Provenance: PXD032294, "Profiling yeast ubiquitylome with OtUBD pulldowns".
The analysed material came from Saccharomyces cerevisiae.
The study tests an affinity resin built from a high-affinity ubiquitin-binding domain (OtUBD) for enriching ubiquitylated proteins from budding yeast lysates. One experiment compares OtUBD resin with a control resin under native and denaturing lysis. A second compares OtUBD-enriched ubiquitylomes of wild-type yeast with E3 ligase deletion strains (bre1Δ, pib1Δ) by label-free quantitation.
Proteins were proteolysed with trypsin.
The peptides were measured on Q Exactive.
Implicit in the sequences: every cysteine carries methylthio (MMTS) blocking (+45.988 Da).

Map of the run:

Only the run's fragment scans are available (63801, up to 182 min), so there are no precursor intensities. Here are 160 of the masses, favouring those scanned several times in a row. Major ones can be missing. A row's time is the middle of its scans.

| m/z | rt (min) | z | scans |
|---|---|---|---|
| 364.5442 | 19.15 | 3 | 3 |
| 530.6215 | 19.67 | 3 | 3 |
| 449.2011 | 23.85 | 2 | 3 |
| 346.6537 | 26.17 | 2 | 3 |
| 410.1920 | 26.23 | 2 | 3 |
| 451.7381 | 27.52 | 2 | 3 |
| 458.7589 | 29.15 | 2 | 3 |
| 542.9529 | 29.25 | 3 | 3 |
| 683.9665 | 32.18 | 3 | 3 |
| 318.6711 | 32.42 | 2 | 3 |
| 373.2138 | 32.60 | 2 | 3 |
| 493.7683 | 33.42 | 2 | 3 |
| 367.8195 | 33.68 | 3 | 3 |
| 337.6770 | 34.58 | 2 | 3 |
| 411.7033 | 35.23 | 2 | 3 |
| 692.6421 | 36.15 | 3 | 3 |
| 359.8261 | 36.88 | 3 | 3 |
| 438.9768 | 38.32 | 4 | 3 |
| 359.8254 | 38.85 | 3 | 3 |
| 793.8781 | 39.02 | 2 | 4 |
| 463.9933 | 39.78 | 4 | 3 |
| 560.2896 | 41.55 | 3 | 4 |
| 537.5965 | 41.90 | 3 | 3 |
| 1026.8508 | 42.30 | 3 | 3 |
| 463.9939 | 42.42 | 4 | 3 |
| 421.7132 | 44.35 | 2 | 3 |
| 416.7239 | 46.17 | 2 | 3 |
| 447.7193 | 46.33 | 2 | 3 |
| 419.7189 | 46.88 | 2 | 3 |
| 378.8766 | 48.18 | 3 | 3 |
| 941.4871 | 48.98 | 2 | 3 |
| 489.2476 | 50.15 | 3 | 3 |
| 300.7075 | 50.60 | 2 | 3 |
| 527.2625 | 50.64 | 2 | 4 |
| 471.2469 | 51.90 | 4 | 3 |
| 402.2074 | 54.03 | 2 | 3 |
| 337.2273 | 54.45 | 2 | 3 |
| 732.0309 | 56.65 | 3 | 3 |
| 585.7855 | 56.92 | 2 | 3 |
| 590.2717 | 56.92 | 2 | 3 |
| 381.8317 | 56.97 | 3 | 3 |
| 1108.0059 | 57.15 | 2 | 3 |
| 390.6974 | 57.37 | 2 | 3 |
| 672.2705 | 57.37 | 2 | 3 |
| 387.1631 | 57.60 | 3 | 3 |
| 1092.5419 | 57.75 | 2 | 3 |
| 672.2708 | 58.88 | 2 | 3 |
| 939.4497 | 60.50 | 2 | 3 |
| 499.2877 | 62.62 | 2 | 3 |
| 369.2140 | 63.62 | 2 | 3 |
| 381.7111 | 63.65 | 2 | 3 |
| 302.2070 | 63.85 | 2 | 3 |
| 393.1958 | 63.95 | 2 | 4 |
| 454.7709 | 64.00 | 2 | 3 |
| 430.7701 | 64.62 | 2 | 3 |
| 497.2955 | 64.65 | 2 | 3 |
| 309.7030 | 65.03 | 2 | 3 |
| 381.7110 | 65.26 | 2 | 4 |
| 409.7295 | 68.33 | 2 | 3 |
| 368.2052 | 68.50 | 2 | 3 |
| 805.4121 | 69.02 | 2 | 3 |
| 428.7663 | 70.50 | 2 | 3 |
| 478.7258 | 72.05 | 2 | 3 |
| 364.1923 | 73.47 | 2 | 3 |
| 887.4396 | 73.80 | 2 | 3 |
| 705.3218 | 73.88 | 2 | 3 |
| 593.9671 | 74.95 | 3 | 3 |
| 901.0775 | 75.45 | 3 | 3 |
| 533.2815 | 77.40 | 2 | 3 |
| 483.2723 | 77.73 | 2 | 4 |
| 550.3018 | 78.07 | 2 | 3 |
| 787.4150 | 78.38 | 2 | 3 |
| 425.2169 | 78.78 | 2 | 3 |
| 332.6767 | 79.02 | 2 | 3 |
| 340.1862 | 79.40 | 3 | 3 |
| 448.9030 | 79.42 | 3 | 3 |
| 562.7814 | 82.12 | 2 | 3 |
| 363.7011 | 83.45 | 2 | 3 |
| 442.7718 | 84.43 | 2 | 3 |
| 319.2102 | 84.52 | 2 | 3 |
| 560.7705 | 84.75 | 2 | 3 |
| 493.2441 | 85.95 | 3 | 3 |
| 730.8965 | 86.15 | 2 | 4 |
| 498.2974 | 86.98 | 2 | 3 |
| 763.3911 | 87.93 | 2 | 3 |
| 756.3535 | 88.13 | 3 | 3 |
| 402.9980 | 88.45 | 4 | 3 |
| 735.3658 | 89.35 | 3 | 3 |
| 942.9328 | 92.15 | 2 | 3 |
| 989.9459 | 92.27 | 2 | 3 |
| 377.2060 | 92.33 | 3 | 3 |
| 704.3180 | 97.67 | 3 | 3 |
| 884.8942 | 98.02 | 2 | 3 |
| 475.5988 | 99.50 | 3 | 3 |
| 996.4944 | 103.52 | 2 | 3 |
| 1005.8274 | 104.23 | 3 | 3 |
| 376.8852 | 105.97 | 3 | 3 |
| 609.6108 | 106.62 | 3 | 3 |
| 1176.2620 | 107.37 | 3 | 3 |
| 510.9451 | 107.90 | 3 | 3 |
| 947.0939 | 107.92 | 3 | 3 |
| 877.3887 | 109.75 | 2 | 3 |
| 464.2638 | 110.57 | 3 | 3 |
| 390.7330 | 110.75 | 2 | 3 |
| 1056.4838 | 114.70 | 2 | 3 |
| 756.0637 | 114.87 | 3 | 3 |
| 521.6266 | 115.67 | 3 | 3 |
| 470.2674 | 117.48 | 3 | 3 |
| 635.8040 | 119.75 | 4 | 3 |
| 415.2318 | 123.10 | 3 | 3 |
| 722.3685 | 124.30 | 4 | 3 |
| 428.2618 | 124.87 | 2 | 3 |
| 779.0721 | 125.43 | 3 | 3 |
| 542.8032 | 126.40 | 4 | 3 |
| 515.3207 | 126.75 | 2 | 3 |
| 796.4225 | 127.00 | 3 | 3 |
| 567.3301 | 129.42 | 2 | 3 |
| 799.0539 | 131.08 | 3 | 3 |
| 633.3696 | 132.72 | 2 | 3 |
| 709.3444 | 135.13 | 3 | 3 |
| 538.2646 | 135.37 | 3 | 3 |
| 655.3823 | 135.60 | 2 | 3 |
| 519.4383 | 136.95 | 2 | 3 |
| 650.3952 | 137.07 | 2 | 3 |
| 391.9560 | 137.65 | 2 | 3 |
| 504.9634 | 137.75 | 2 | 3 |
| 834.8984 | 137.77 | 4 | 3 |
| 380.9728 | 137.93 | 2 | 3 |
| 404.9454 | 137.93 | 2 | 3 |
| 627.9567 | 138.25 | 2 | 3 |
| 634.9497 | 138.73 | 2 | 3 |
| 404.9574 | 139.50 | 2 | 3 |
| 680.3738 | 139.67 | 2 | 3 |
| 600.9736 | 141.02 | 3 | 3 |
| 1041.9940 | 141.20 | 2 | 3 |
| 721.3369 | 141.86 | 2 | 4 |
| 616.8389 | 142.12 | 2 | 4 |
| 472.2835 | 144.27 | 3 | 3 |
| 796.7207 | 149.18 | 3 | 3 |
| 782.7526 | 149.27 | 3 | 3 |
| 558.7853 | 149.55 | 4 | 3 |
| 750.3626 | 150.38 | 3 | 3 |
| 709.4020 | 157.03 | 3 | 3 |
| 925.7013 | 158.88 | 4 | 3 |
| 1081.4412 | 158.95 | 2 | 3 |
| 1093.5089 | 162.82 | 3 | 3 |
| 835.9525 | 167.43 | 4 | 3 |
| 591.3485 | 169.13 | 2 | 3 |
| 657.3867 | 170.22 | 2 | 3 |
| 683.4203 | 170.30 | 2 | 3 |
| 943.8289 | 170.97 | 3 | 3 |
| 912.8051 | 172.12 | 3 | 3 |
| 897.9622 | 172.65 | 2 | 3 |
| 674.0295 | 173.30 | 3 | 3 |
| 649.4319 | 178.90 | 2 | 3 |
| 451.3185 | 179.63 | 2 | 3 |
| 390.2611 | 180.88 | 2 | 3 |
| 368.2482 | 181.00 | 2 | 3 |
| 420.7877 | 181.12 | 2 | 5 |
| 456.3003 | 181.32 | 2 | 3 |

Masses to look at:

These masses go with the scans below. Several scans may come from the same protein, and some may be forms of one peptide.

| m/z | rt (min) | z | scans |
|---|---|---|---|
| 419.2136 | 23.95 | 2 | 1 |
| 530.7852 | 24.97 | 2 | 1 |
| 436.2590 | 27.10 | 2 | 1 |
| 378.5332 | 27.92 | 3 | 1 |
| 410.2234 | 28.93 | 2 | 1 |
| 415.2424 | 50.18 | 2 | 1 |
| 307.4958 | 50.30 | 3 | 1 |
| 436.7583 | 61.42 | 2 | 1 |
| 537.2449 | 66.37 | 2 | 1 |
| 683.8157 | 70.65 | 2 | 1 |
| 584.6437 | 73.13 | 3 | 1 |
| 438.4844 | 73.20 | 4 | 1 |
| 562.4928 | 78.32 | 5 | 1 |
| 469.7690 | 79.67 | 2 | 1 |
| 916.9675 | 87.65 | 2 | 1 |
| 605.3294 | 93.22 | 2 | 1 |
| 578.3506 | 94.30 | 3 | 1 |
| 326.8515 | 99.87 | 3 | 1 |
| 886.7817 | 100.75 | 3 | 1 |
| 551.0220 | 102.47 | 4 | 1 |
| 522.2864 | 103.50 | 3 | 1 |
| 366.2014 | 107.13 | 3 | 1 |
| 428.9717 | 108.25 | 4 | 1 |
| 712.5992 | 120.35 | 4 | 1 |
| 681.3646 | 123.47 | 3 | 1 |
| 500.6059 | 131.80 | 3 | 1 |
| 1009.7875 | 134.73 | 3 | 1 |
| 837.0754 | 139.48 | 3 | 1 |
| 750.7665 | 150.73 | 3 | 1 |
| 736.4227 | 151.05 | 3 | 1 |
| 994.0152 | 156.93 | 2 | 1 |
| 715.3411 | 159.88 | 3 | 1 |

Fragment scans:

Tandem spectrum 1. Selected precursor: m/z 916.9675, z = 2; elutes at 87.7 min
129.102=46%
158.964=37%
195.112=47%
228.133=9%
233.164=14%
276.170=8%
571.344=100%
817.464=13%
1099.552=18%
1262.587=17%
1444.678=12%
Sequence: IFKDTEGNELDPEVVK
Confidence: 60%
Other candidates: none
Fragment annotation: 571.344 (y(5)), 1099.552 (y(10)), 1444.678 (y(13)), 1262.587 (b(11)), 129.102 (y(1)-18), 233.164 (a(2)), 276.170 (FK internal)

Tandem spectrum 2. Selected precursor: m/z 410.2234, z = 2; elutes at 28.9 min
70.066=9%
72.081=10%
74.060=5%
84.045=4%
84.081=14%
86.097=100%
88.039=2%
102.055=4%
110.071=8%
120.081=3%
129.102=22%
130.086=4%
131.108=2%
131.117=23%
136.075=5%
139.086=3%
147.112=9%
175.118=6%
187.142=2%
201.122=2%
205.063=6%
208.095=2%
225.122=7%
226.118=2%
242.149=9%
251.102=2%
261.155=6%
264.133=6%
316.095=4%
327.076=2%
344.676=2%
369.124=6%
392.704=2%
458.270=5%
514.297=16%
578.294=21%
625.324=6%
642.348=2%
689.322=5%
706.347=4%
Sequence: LQGM[+15.9949]LNK
Confidence: 99%
Other candidates: none
Fragment annotation: 147.112 (y(1)), 261.155 (y(2)), 578.294 (y(5)), 706.347 (y(6)), 242.149 (b(2)), 129.102 (y(1)-18), 130.086 (y(1)-17), 514.297 (y(5)-64), 689.322 (y(6)-17), 225.122 (b(2)-17), 205.063 (GM[+15.9949] internal), 84.045 (imm(Q-17)), 84.081 (imm(K-17)), 86.097 (imm(L/I))

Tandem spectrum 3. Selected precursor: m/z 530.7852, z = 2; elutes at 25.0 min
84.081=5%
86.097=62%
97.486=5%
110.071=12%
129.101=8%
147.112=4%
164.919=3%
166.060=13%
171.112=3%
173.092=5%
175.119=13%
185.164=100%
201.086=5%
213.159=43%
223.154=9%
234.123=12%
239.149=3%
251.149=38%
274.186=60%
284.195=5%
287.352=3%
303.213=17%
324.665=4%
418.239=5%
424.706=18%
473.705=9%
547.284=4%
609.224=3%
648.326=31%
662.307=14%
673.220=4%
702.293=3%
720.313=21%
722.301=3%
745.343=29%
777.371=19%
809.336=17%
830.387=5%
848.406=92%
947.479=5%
Sequence: LVAETEDRK
Confidence: 99%
Other candidates: none
Fragment annotation: 147.112 (y(1)), 303.213 (y(2)), 418.239 (y(3)), 547.284 (y(4)), 648.326 (y(5)), 324.665 (y(5)^2), 777.371 (y(6)), 848.406 (y(7)), 424.706 (y(7)^2), 947.479 (y(8)), 213.159 (b(2)), 284.195 (b(3)), 129.101 (y(1)-18), 830.387 (y(7)-18), 185.164 (a(2)), 171.112 (VA internal), 173.092 (AE-28 internal), 201.086 (AE internal), 84.081 (imm(K-17)), 86.097 (imm(L/I))

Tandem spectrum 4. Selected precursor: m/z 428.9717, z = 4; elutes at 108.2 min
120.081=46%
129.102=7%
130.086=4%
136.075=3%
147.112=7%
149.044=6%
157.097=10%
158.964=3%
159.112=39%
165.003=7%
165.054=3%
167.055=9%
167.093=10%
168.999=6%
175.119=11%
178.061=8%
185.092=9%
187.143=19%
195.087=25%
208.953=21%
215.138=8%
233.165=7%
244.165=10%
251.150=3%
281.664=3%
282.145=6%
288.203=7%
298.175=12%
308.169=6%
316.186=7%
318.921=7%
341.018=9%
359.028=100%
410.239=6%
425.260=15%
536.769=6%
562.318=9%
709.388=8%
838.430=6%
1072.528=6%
Sequence: SVGHLFSFEFHHIR
Confidence: 99%
Other candidates: none
Fragment annotation: 175.119 (y(1)), 288.203 (y(2)), 425.260 (y(3)), 562.318 (y(4)), 281.664 (y(4)^2), 709.388 (y(5)), 838.430 (y(6)), 1072.528 (y(8)), 536.769 (y(8)^2), 159.112 (a(2)), 308.169 (GHL internal), 120.081 (imm(F))

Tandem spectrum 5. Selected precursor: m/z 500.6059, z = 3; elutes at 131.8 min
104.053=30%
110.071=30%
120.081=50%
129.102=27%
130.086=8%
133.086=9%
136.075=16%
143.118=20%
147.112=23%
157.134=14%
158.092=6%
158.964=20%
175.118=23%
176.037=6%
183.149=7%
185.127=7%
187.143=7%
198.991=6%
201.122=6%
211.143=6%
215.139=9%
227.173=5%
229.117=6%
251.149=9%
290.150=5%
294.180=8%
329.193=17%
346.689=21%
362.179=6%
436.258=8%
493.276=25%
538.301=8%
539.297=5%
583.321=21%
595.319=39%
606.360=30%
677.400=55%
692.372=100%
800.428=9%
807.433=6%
Sequence: HLELLAMPGSLYR
Confidence: 99%
Other candidates: none
Fragment annotation: 175.118 (y(1)), 538.301 (y(4)), 595.319 (y(5)), 692.372 (y(6)), 346.689 (y(6)^2), 251.149 (b(2)), 493.276 (b(4)), 606.360 (b(5)), 677.400 (b(6)), 158.092 (y(1)-17), 362.179 (b(3)-18), 157.134 (LA-28 internal), 185.127 (LA internal), 201.122 (SL internal), 227.173 (LL internal), 104.053 (imm(M)), 110.071 (imm(H)), 136.075 (imm(Y))

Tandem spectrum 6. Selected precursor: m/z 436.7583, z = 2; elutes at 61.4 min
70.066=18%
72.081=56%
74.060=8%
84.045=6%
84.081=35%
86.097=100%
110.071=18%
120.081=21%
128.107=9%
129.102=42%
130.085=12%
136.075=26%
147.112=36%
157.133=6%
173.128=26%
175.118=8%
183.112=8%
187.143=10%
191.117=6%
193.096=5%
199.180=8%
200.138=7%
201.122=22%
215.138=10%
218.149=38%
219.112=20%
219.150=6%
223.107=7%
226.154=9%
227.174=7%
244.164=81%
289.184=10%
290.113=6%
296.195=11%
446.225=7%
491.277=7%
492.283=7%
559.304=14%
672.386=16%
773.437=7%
Sequence: VTILSDPK
Confidence: 99%
Other candidates: none
Fragment annotation: 147.112 (y(1)), 244.164 (y(2)), 446.225 (y(4)), 559.304 (y(5)), 672.386 (y(6)), 773.437 (y(7)), 201.122 (b(2)), 129.102 (y(1)-18), 130.085 (y(1)-17), 226.154 (y(2)-18), 183.112 (b(2)-18), 296.195 (b(3)-18), 173.128 (a(2)), 187.143 (TI-28 internal), 199.180 (IL-28 internal), 215.138 (TI internal), 227.174 (IL internal), 70.066 (imm(P)), 72.081 (imm(V)), 74.060 (imm(T)), 84.081 (imm(K-17)), 86.097 (imm(L/I))

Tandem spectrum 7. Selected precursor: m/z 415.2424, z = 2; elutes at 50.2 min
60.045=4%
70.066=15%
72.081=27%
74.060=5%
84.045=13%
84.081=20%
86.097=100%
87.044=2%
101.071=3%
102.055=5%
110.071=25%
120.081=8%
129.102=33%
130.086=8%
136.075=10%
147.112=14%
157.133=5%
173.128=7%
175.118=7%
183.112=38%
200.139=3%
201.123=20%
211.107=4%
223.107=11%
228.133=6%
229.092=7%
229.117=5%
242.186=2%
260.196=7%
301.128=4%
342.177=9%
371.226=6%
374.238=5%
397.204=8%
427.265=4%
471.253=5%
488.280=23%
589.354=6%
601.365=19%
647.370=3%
Sequence: EVLNNIK
Confidence: 99%
Other candidates: none
Fragment annotation: 147.112 (y(1)), 260.196 (y(2)), 374.238 (y(3)), 488.280 (y(4)), 601.365 (y(5)), 229.117 (b(2)), 129.102 (y(1)-18), 130.086 (y(1)-17), 242.186 (y(2)-18), 471.253 (y(4)-17), 211.107 (b(2)-18), 102.055 (a(1)), 201.123 (a(2)), 200.139 (LN-28 internal), 228.133 (LN internal), 229.092 (NN internal), 342.177 (LNN internal), 72.081 (imm(V)), 84.045 (imm(E-18)), 84.081 (imm(K-17)), 86.097 (imm(L/I))

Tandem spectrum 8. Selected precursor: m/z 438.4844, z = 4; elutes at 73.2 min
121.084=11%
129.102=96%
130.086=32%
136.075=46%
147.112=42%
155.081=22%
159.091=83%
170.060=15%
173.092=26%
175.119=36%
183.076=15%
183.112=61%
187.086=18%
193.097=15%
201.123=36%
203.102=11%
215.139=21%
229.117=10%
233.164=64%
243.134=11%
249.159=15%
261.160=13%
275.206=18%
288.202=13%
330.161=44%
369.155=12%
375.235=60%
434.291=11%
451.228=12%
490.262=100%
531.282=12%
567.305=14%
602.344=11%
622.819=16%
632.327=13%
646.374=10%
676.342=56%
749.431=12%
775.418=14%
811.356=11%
Sequence: FIEVETEKEELEKK
Confidence: 90%
Other candidates: none
Fragment annotation: 147.112 (y(1)), 275.206 (y(2)), 646.374 (y(5)), 775.418 (y(6)), 567.305 (y(9)^2), 261.160 (b(2)), 129.102 (y(1)-18), 130.086 (y(1)-17), 622.819 (y(10)-18^2), 233.164 (a(2))

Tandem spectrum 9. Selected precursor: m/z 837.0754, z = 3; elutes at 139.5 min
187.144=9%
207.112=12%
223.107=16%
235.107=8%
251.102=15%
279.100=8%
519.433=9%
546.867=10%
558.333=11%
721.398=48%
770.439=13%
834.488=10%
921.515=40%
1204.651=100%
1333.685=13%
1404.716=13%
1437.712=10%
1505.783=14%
Sequence: YSFSSSPTFTAEPWSIYTGRPK
Confidence: 90%
Other candidates: none
Fragment annotation: 558.333 (y(5)), 721.398 (y(6)), 834.488 (y(7)), 921.515 (y(8)), 1204.651 (y(10)), 1333.685 (y(11)), 1404.716 (y(12)), 1505.783 (y(13)), 251.102 (b(2)), 223.107 (a(2)), 207.112 (SF-28 internal), 235.107 (SF internal)

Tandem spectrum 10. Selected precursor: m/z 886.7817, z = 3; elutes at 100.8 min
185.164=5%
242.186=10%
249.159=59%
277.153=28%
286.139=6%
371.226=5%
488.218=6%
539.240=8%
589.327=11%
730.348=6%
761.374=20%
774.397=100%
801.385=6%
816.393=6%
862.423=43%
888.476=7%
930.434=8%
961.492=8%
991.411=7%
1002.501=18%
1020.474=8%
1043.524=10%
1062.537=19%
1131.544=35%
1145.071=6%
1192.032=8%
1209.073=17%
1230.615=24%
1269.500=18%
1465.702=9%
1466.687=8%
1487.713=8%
Sequence: LKEETEAELKEQVEDIPSEGSVAK
Confidence: 90%
Other candidates: none
Fragment annotation: 774.397 (y(8)), 1002.501 (y(10)), 1131.544 (y(11)), 1230.615 (y(12)), 1487.713 (y(14)), 1209.073 (y(22)^2), 242.186 (b(2)), 371.226 (b(3)), 730.348 (b(6)), 801.385 (b(7)), 930.434 (b(8)), 1043.524 (b(9))

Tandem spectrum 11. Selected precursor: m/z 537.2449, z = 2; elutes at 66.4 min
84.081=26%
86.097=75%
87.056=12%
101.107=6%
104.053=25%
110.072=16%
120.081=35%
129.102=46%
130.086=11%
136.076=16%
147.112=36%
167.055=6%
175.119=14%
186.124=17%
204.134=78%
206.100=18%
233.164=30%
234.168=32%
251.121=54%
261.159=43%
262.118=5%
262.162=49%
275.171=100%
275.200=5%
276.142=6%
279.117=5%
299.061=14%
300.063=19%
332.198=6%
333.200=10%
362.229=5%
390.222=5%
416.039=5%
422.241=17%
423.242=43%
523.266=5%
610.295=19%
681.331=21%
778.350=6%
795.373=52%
Sequence: MFNASNYAR
Confidence: 99%
Other candidates: none
Fragment annotation: 175.119 (y(1)), 523.266 (y(4)), 610.295 (y(5)), 681.331 (y(6)), 795.373 (y(7)), 279.117 (b(2)), 778.350 (y(7)-17), 251.121 (a(2)), 87.056 (imm(N)), 104.053 (imm(M)), 120.081 (imm(F)), 136.076 (imm(Y))

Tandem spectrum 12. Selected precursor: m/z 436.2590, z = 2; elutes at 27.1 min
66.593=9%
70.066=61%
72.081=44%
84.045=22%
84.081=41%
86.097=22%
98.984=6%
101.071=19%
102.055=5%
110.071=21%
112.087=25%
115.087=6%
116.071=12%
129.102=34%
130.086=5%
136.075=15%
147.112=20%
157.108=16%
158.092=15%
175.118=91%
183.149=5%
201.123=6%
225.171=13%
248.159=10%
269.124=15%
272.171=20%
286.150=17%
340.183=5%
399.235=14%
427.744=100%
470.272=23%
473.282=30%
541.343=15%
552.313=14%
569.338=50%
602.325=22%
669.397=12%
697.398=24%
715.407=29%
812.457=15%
Sequence: RLEAVQR
Confidence: 99%
Other candidates: none
Fragment annotation: 175.118 (y(1)), 473.282 (y(4)), 602.325 (y(5)), 715.407 (y(6)), 399.235 (b(3)), 470.272 (b(4)), 569.338 (b(5)), 697.398 (b(6)), 157.108 (y(1)-18), 158.092 (y(1)-17), 286.150 (y(2)-17), 552.313 (b(5)-17), 541.343 (a(5)), 427.744 (prec-17^2), 72.081 (imm(V)), 84.045 (imm(E-18)), 86.097 (imm(L/I)), 101.071 (imm(Q)), 102.055 (imm(E)), 112.087 (imm(R-17))

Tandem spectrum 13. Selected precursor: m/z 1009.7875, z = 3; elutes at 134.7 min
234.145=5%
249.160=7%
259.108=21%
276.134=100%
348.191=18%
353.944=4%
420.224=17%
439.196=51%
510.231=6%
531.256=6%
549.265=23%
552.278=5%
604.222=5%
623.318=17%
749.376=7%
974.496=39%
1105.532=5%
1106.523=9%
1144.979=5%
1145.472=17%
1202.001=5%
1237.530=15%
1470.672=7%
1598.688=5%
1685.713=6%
Sequence: unidentified

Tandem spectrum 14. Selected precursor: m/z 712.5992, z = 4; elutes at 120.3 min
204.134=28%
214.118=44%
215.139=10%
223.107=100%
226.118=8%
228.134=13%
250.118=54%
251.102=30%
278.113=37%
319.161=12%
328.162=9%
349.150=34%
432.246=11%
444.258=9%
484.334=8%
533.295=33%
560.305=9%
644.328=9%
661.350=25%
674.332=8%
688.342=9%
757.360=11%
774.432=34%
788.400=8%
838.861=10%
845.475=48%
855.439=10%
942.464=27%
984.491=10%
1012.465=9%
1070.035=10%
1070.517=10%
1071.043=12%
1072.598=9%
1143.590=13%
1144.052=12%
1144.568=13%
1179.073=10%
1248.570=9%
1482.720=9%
Sequence: NVNYAFVEYHQSHDANIALQTLN[+0.9840]GK
Confidence: 99%
Other candidates: none
Fragment annotation: 204.134 (y(2)), 319.161 (y(3)), 432.246 (y(4)), 533.295 (y(5)), 661.350 (y(6)), 774.432 (y(7)), 845.475 (y(8)), 1072.598 (y(10)), 1070.035 (y(19)^2), 1179.073 (y(21)^2), 214.118 (b(2)), 328.162 (b(3)), 644.328 (y(6)-17), 349.150 (NYA internal)

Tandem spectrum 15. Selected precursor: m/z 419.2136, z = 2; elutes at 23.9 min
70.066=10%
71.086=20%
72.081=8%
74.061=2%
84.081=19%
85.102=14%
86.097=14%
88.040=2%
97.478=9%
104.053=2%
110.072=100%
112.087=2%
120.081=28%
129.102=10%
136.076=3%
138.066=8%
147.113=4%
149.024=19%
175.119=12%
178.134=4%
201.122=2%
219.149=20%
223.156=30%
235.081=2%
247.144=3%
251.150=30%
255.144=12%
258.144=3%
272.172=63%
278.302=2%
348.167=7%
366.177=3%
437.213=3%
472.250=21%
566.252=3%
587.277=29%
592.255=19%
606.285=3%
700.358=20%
Sequence: HLDAEPR
Confidence: 99%
Other candidates: none
Fragment annotation: 175.119 (y(1)), 272.172 (y(2)), 472.250 (y(4)), 587.277 (y(5)), 700.358 (y(6)), 251.150 (b(2)), 366.177 (b(3)), 437.213 (b(4)), 566.252 (b(5)), 255.144 (y(2)-17), 348.167 (b(3)-18), 223.156 (a(2)), 70.066 (imm(P)), 86.097 (imm(L/I)), 88.040 (imm(D)), 110.072 (imm(H)), 112.087 (imm(R-17))

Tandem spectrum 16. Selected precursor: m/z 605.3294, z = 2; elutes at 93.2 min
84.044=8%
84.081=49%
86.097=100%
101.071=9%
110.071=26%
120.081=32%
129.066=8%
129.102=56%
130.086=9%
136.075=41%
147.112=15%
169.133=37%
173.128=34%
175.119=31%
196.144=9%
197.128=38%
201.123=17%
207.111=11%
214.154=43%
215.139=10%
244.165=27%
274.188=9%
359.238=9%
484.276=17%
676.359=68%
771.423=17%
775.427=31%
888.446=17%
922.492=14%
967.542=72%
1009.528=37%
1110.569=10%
Sequence: VTSFVTTDLAR
Confidence: 99%
Other candidates: none
Fragment annotation: 175.119 (y(1)), 359.238 (y(3)), 676.359 (y(6)), 775.427 (y(7)), 922.492 (y(8)), 1009.528 (y(9)), 1110.569 (y(10)), 201.123 (b(2)), 173.128 (a(2)), 86.097 (imm(L/I)), 120.081 (imm(F))

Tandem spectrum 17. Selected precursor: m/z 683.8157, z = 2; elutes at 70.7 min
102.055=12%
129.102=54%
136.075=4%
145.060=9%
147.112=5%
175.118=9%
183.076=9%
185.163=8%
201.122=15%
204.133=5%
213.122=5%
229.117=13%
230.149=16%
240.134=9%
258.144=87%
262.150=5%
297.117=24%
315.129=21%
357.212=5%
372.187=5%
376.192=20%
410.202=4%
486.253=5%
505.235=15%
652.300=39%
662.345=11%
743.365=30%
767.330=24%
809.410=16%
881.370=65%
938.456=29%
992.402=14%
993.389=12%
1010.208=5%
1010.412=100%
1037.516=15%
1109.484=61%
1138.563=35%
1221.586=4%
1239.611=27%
Sequence: SGIVENDFENRS
Confidence: 99%
Other candidates: none
Fragment annotation: 262.150 (y(2)), 376.192 (y(3)), 505.235 (y(4)), 652.300 (y(5)), 767.330 (y(6)), 881.370 (y(7)), 1010.412 (y(8)), 1109.484 (y(9)), 145.060 (b(2)), 258.144 (b(3)), 357.212 (b(4)), 486.253 (b(5)), 992.402 (y(8)-18), 993.389 (y(8)-17), 240.134 (b(3)-18), 230.149 (a(3)), 201.122 (VE-28 internal), 229.117 (VE internal), 102.055 (imm(E))

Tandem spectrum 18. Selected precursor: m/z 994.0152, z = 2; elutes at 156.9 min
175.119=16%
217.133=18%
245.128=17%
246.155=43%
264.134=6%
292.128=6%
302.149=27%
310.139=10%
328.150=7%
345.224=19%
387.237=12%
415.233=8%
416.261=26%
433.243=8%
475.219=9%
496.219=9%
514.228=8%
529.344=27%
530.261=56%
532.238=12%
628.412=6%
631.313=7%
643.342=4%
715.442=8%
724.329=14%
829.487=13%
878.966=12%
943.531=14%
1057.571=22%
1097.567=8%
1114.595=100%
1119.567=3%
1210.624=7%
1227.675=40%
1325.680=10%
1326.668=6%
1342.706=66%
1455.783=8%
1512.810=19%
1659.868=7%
Sequence: [+42.0106]-STPFGLDLGNNNSVLAVAR
Confidence: 99%
Other candidates: none
Fragment annotation: 175.119 (y(1)), 246.155 (y(2)), 345.224 (y(3)), 416.261 (y(4)), 529.344 (y(5)), 628.412 (y(6)), 715.442 (y(7)), 829.487 (y(8)), 943.531 (y(9)), 1057.571 (y(10)), 1114.595 (y(11)), 1227.675 (y(12)), 1342.706 (y(13)), 1455.783 (y(14)), 1512.810 (y(15)), 1659.868 (y(16)), 878.966 (y(17)^2), 328.150 (b(3)), 475.219 (b(4)), 532.238 (b(5)), 1097.567 (y(11)-17), 1325.680 (y(13)-17), 310.139 (b(3)-18), 514.228 (b(5)-18), 217.133 (PF-28 internal), 245.128 (PF internal), 302.149 (PFG internal), 415.233 (PFGL internal), 530.261 (PFGLD internal), 643.342 (PFGLDL internal)

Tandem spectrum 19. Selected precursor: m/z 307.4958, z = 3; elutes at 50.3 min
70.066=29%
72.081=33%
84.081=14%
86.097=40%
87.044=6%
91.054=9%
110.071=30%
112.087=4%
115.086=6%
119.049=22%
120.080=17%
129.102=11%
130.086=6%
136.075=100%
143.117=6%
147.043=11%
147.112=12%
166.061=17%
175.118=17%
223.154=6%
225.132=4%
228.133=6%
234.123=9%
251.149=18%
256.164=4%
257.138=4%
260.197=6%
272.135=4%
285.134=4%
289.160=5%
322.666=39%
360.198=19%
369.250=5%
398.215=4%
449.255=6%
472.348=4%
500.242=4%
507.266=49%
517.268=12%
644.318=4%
Sequence: YIHFANR
Confidence: 99%
Other candidates: none
Fragment annotation: 175.118 (y(1)), 289.160 (y(2)), 360.198 (y(3)), 507.266 (y(4)), 644.318 (y(5)), 322.666 (y(5)^2), 272.135 (y(2)-17), 223.154 (IH-28 internal), 251.149 (IH internal), 257.138 (HF-28 internal), 285.134 (HF internal), 398.215 (IHF internal), 86.097 (imm(L/I)), 110.071 (imm(H)), 112.087 (imm(R-17)), 120.080 (imm(F)), 136.075 (imm(Y))

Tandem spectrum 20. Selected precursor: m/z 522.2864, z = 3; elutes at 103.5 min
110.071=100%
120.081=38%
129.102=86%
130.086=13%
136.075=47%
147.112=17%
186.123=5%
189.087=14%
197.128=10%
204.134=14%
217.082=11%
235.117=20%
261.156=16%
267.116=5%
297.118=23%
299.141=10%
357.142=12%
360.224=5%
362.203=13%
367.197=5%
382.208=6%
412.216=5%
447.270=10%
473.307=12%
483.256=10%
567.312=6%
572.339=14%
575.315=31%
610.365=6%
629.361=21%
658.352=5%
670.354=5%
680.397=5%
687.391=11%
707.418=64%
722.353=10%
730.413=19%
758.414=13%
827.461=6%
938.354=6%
Sequence: KGEFIM[+15.9949]ITGPIGTGK
Confidence: 99%
Other candidates: none
Fragment annotation: 147.112 (y(1)), 204.134 (y(2)), 362.203 (y(4)), 572.339 (y(6)), 629.361 (y(7)), 730.413 (y(8)), 186.123 (b(2)), 575.315 (b(5)), 722.353 (b(6)), 129.102 (y(1)-18), 130.086 (y(1)-17), 658.352 (b(6)-64), 120.081 (imm(F))
Likely interfering peptide: KFPSLNAVPHLVNK (3+, m/z 521.97): 261.156 (y(2)), 360.224 (y(3)), 473.307 (y(4)), 610.365 (y(5)), 707.418 (y(6)), 758.414 (b(7))

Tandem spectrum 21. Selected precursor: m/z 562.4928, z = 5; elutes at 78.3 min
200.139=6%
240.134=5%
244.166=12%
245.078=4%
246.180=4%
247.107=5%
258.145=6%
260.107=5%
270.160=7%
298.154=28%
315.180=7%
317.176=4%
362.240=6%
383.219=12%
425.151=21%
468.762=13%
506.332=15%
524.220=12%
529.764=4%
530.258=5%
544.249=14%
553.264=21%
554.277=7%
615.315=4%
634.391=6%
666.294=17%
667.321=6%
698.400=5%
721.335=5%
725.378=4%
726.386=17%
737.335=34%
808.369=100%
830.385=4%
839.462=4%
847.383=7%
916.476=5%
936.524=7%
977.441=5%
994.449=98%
Sequence: unidentified

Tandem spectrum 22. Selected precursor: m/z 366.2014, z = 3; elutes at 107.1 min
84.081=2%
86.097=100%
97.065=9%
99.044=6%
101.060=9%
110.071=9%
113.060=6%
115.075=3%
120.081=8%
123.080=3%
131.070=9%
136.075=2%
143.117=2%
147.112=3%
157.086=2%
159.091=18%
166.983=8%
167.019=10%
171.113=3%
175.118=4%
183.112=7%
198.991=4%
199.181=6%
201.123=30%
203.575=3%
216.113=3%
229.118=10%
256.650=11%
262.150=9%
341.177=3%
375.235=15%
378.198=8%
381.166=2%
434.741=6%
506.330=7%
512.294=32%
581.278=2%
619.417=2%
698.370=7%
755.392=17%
Sequence: LDLGWHLSR
Confidence: 99%
Other candidates: none
Fragment annotation: 175.118 (y(1)), 262.150 (y(2)), 375.235 (y(3)), 512.294 (y(4)), 256.650 (y(4)^2), 698.370 (y(5)), 755.392 (y(6)), 378.198 (y(6)^2), 434.741 (y(7)^2), 229.118 (b(2)), 341.177 (y(5)-17^2), 201.123 (a(2)), 143.117 (LG-28 internal), 171.113 (LG internal), 381.166 (GWH internal), 86.097 (imm(L/I)), 110.071 (imm(H)), 159.091 (imm(W))

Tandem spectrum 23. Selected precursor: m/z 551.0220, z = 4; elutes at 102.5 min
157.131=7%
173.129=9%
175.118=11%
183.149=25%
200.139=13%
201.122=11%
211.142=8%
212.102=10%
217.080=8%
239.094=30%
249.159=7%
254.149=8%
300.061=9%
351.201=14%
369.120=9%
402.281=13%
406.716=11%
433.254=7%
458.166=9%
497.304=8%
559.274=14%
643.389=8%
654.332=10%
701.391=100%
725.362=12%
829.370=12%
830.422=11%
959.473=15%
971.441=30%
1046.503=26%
Sequence: AALNHFAMDIASEEPSDKVR
Confidence: 99%
Other candidates: none
Fragment annotation: 175.118 (y(1)), 402.281 (y(3)), 701.391 (y(6)), 351.201 (y(6)^2), 830.422 (y(7)), 959.473 (y(8)), 1046.503 (y(9)), 559.274 (y(10)^2), 654.332 (b(6)), 725.362 (b(7)), 971.441 (b(9)), 406.716 (y(7)-18^2), 217.080 (SE internal)

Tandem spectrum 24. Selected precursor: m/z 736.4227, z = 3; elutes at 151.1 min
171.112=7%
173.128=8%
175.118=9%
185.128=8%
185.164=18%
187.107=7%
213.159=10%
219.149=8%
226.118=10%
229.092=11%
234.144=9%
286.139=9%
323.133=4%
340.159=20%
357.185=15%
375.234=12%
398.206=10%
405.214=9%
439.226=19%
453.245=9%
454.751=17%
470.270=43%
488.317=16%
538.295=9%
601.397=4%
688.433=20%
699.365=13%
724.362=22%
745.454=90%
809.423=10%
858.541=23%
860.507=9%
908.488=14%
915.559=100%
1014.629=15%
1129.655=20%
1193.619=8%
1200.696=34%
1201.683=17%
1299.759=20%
Sequence: NNKIPQNVVADVGIGSIISLR
Confidence: 99%
Other candidates: none
Fragment annotation: 175.118 (y(1)), 375.234 (y(3)), 488.317 (y(4)), 601.397 (y(5)), 688.433 (y(6)), 745.454 (y(7)), 858.541 (y(8)), 915.559 (y(9)), 1014.629 (y(10)), 1129.655 (y(11)), 1200.696 (y(12)), 1299.759 (y(13)), 229.092 (b(2)), 357.185 (b(3)), 470.270 (b(4)), 809.423 (b(7)), 405.214 (b(7)^2), 908.488 (b(8)), 454.751 (b(8)^2), 1193.619 (b(11)), 340.159 (b(3)-17), 453.245 (b(4)-17), 171.112 (VA internal), 226.118 (PQ internal), 286.139 (VAD internal), 439.226 (PQNV internal), 538.295 (PQNVV internal)

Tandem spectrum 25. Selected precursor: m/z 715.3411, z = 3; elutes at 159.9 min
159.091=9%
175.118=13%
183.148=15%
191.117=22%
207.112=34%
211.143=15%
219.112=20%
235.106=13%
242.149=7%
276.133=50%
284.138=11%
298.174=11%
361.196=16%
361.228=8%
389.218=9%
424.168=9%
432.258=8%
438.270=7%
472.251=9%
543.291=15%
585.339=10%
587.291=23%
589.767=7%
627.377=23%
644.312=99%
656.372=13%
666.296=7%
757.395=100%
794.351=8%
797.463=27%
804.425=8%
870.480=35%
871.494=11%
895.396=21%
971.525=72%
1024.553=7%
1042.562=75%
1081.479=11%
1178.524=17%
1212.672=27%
Sequence: SFSPIIYGTPWTQELCQK
Confidence: 90%
Other candidates: none
Fragment annotation: 424.168 (y(3)), 666.296 (y(5)), 794.351 (y(6)), 895.396 (y(7)), 1081.479 (y(8)), 1178.524 (y(9)), 589.767 (y(9)^2), 235.106 (b(2)), 207.112 (a(2)), 159.091 (imm(W))

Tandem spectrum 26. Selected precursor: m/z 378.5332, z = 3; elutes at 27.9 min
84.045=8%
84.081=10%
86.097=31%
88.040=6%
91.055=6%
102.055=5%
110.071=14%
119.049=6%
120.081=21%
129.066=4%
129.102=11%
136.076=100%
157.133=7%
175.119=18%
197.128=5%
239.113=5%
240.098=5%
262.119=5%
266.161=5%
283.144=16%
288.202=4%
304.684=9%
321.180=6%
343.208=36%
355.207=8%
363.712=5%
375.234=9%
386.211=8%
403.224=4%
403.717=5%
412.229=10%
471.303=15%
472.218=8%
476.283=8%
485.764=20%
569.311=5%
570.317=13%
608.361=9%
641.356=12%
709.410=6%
Sequence: YFNTHKPAR
Confidence: 99%
Other candidates: none
Fragment annotation: 175.119 (y(1)), 343.208 (y(3)), 471.303 (y(4)), 608.361 (y(5)), 304.684 (y(5)^2), 709.410 (y(6)), 355.207 (y(6)^2), 412.229 (y(7)^2), 485.764 (y(8)^2), 403.224 (y(7)-18^2), 403.717 (y(7)-17^2), 283.144 (a(2)), 239.113 (TH internal), 262.119 (FN internal), 266.161 (HK internal), 84.081 (imm(K-17)), 110.071 (imm(H)), 120.081 (imm(F)), 136.076 (imm(Y))

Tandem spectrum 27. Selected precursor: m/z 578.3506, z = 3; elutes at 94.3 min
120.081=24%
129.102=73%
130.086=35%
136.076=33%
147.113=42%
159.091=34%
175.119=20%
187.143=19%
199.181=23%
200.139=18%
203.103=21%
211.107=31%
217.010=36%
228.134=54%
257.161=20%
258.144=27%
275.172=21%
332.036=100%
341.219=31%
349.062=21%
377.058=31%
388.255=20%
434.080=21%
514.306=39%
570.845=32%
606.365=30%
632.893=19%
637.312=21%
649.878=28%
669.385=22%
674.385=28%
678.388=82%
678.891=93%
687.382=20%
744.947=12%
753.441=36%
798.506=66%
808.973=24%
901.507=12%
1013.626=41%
Sequence: VQELLHSKPSLLLQK
Confidence: 90%
Other candidates: none
Fragment annotation: 147.113 (y(1)), 275.172 (y(2)), 388.255 (y(3)), 798.506 (y(7)), 1013.626 (y(9)), 228.134 (b(2)), 129.102 (y(1)-18), 130.086 (y(1)-17), 257.161 (y(2)-18), 258.144 (y(2)-17), 744.947 (y(13)-17^2), 808.973 (y(14)-17^2), 211.107 (b(2)-17), 200.139 (a(2))

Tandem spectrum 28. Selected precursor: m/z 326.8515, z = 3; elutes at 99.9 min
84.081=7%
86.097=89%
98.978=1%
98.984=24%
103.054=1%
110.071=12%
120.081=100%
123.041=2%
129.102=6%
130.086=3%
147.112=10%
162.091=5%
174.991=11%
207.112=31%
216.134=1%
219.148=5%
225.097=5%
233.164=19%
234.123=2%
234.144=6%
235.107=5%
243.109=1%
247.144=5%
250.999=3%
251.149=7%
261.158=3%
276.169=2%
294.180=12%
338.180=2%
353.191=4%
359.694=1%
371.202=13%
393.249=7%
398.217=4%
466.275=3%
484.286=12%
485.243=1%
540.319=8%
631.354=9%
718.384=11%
Sequence: LFSFLHSK
Confidence: 99%
Other candidates: none
Fragment annotation: 147.112 (y(1)), 234.144 (y(2)), 371.202 (y(3)), 484.286 (y(4)), 631.354 (y(5)), 718.384 (y(6)), 359.694 (y(6)^2), 261.158 (b(2)), 129.102 (y(1)-18), 130.086 (y(1)-17), 216.134 (y(2)-18), 353.191 (y(3)-18), 466.275 (y(4)-18), 233.164 (a(2)), 207.112 (FS-28 internal), 225.097 (HS internal), 235.107 (FS internal), 251.149 (LH internal), 338.180 (LHS internal), 398.217 (FLH internal), 84.081 (imm(K-17)), 86.097 (imm(L/I)), 110.071 (imm(H)), 120.081 (imm(F))

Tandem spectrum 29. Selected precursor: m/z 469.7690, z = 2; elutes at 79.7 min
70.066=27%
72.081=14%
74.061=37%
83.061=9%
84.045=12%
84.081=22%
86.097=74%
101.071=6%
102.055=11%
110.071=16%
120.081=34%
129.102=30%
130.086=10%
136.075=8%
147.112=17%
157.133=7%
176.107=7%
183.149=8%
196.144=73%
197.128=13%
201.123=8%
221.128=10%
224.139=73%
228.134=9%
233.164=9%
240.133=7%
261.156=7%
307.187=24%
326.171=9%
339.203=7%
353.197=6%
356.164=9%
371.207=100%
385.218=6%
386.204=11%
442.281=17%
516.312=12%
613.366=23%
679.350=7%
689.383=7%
Sequence: [-17.0265]-QLTPLQQK
Confidence: 90%
Other candidates: none
Fragment annotation: 147.112 (y(1)), 516.312 (y(4)), 613.366 (y(5)), 307.187 (y(5)^2), 326.171 (b(3)), 129.102 (y(1)-18), 130.086 (y(1)-17), 385.218 (y(3)-18), 386.204 (y(3)-17), 84.045 (a(1)), 197.128 (a(2)), 339.203 (PLQ internal), 70.066 (imm(P)), 74.061 (imm(T)), 84.081 (imm(K-17)), 86.097 (imm(L/I)), 101.071 (imm(Q))

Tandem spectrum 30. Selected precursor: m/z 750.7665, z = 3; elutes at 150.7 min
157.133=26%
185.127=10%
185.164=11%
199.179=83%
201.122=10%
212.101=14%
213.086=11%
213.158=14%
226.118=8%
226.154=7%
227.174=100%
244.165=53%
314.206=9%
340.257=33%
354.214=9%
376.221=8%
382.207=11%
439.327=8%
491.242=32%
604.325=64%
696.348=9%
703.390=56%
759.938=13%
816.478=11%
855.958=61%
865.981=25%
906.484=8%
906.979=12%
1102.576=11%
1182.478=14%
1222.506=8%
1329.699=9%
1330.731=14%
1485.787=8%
Sequence: ILIVTPGAGVGGLSHTLATTFPK
Confidence: 90%
Other candidates: none
Fragment annotation: 244.165 (y(2)), 1102.576 (y(10)), 1329.699 (y(13)), 1485.787 (y(15)), 855.958 (y(18)^2), 906.484 (y(19)^2), 227.174 (b(2)), 340.257 (b(3)), 439.327 (b(4)), 226.154 (y(2)-18), 199.179 (a(2)), 157.133 (LA-28 internal), 185.127 (LA internal), 185.164 (IV-28 internal), 201.122 (VT internal), 213.158 (IV internal), 226.118 (PGA internal), 314.206 (IVT internal), 382.207 (PGAGV internal), 906.979 (y(19)^2+i)

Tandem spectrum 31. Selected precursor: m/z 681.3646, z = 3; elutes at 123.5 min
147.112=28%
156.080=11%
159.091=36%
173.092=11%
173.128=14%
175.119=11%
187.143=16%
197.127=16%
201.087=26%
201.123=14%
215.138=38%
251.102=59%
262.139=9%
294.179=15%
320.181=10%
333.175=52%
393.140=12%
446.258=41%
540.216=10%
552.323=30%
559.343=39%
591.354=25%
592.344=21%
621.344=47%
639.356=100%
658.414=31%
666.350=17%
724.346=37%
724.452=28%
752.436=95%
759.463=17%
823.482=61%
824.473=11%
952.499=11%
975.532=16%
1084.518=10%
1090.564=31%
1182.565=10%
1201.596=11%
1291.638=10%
Sequence: RPNAISIAEDDTTVIIADK
Confidence: 99%
Other candidates: none
Fragment annotation: 147.112 (y(1)), 262.139 (y(2)), 333.175 (y(3)), 446.258 (y(4)), 559.343 (y(5)), 658.414 (y(6)), 759.463 (y(7)), 975.532 (y(9)), 1090.564 (y(10)), 552.323 (b(5)), 639.356 (b(6)), 320.181 (b(6)^2), 752.436 (b(7)), 823.482 (b(8)), 1182.565 (b(11)), 1201.596 (y(11)-18), 621.344 (b(6)-18), 173.092 (AE-28 internal), 173.128 (IS-28 internal), 201.087 (AE internal), 201.123 (IS internal)

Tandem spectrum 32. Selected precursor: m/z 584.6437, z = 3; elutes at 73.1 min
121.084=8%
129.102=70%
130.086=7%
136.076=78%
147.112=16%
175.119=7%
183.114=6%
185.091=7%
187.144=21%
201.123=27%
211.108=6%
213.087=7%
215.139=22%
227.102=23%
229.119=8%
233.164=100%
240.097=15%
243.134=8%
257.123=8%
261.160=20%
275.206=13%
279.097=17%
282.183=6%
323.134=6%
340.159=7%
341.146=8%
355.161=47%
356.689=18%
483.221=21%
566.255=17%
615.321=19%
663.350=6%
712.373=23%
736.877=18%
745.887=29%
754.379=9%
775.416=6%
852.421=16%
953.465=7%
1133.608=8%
Sequence: FIEVETEKEELEKK isolated at M+1
Confidence: 90%
Other candidates: none
Fragment annotation: 147.112 (y(1)), 275.206 (y(2)), 775.416 (y(6)), 1133.608 (y(9)), 745.887 (y(12)^2), 261.160 (b(2)), 129.102 (y(1)-18), 130.086 (y(1)-17), 736.877 (y(12)-18^2), 233.164 (a(2))

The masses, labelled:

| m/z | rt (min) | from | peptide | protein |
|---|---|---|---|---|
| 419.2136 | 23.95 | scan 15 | HLDAEPR | PPX1 |
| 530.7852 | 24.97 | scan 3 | LVAETEDRK | SSE1 (or a close relative) |
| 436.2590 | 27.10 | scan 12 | RLEAVQR | YOR1 |
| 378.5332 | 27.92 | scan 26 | YFNTHKPAR | HMF1 |
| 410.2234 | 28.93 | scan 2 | LQGM[+15.9949]LNK | SSE1 |
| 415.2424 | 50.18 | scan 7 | EVLNNIK | YOR1 |
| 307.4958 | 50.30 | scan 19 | YIHFANR | LYS20 (or a close relative) |
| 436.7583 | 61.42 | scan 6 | VTILSDPK | ADE17 |
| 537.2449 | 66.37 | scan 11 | MFNASNYAR | YOR1 |
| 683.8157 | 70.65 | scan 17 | SGIVENDFENRS | YOR1 |
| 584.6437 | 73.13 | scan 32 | FIEVETEKEELEKK isolated at M+1 | RRP8 |
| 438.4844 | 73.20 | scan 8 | FIEVETEKEELEKK | RRP8 |
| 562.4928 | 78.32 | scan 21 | unlabelled | - |
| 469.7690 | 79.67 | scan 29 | [-17.0265]-QLTPLQQK | RRP8 |
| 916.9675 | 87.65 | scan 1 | IFKDTEGNELDPEVVK (uncertain) | PMT1, if the peptide is right |
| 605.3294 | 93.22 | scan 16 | VTSFVTTDLAR | YOR1 |
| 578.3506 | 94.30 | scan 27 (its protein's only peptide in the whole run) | VQELLHSKPSLLLQK | NAS6 (rests on one peptide) |
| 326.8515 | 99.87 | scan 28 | LFSFLHSK | YOR1 |
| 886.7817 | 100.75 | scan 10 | LKEETEAELKEQVEDIPSEGSVAK | RRP8 |
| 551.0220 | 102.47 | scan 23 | AALNHFAMDIASEEPSDKVR | IRC24 |
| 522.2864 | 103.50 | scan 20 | KGEFIM[+15.9949]ITGPIGTGK | YOR1 |
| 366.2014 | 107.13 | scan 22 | LDLGWHLSR | ATM1 |
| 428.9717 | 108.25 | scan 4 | SVGHLFSFEFHHIR | GCD14 |
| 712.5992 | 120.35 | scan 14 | NVNYAFVEYHQSHDANIALQTLN[+0.9840]GK | PUB1 |
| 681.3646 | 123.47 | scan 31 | RPNAISIAEDDTTVIIADK | TRM82 |
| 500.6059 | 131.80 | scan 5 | HLELLAMPGSLYR | ATM1 |
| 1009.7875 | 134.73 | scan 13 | unlabelled | - |
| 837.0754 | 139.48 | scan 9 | YSFSSSPTFTAEPWSIYTGRPK | SCY1 |
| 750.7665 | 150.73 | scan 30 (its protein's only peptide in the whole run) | ILIVTPGAGVGGLSHTLATTFPK | YMR209C (rests on one peptide) |
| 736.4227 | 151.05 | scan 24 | NNKIPQNVVADVGIGSIISLR | PMT1 |
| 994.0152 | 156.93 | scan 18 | [+42.0106]-STPFGLDLGNNNSVLAVAR | SSE1 (or a close relative) |
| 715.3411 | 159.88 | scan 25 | SFSPIIYGTPWTQELCQK | PMT1 |

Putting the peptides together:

- Scans 2, 3 and 18: 3 peptides of Heat shock protein homolog SSE1 (SSE1, P32589). These scans cover residues 2-20, 563-571 and 601-607 of its 693 residues. 2 of the peptides could also come from a close relative.
- Scans 5 and 22: 2 peptides of Iron-sulfur clusters transporter ATM1, mitochondrial (ATM1, P40416). These scans cover residues 201-209 and 656-668 of its 690 residues.
- Scans 7, 11, 12, 16, 17, 20 and 28: 7 peptides of Oligomycin resistance ATP-dependent permease YOR1 (YOR1, P53049). These scans cover residues 86-93, 293-301, 309-319, 393-399, 613-627, 1061-1067 and 1466-1477 of its 1477 residues.
- Scans 8, 10, 29 and 32: 3 peptides of 25S rRNA (adenine(645)-N(1))-methyltransferase (RRP8, P38961). These scans cover residues 45-68, 109-116 and 360-373 of its 392 residues.
- Scans 24 and 25: 2 peptides of Dolichyl-phosphate-mannose--protein mannosyltransferase 1 (PMT1, P33775). These scans cover residues 316-336 and 703-720 of its 817 residues. Scan 1 may belong here too.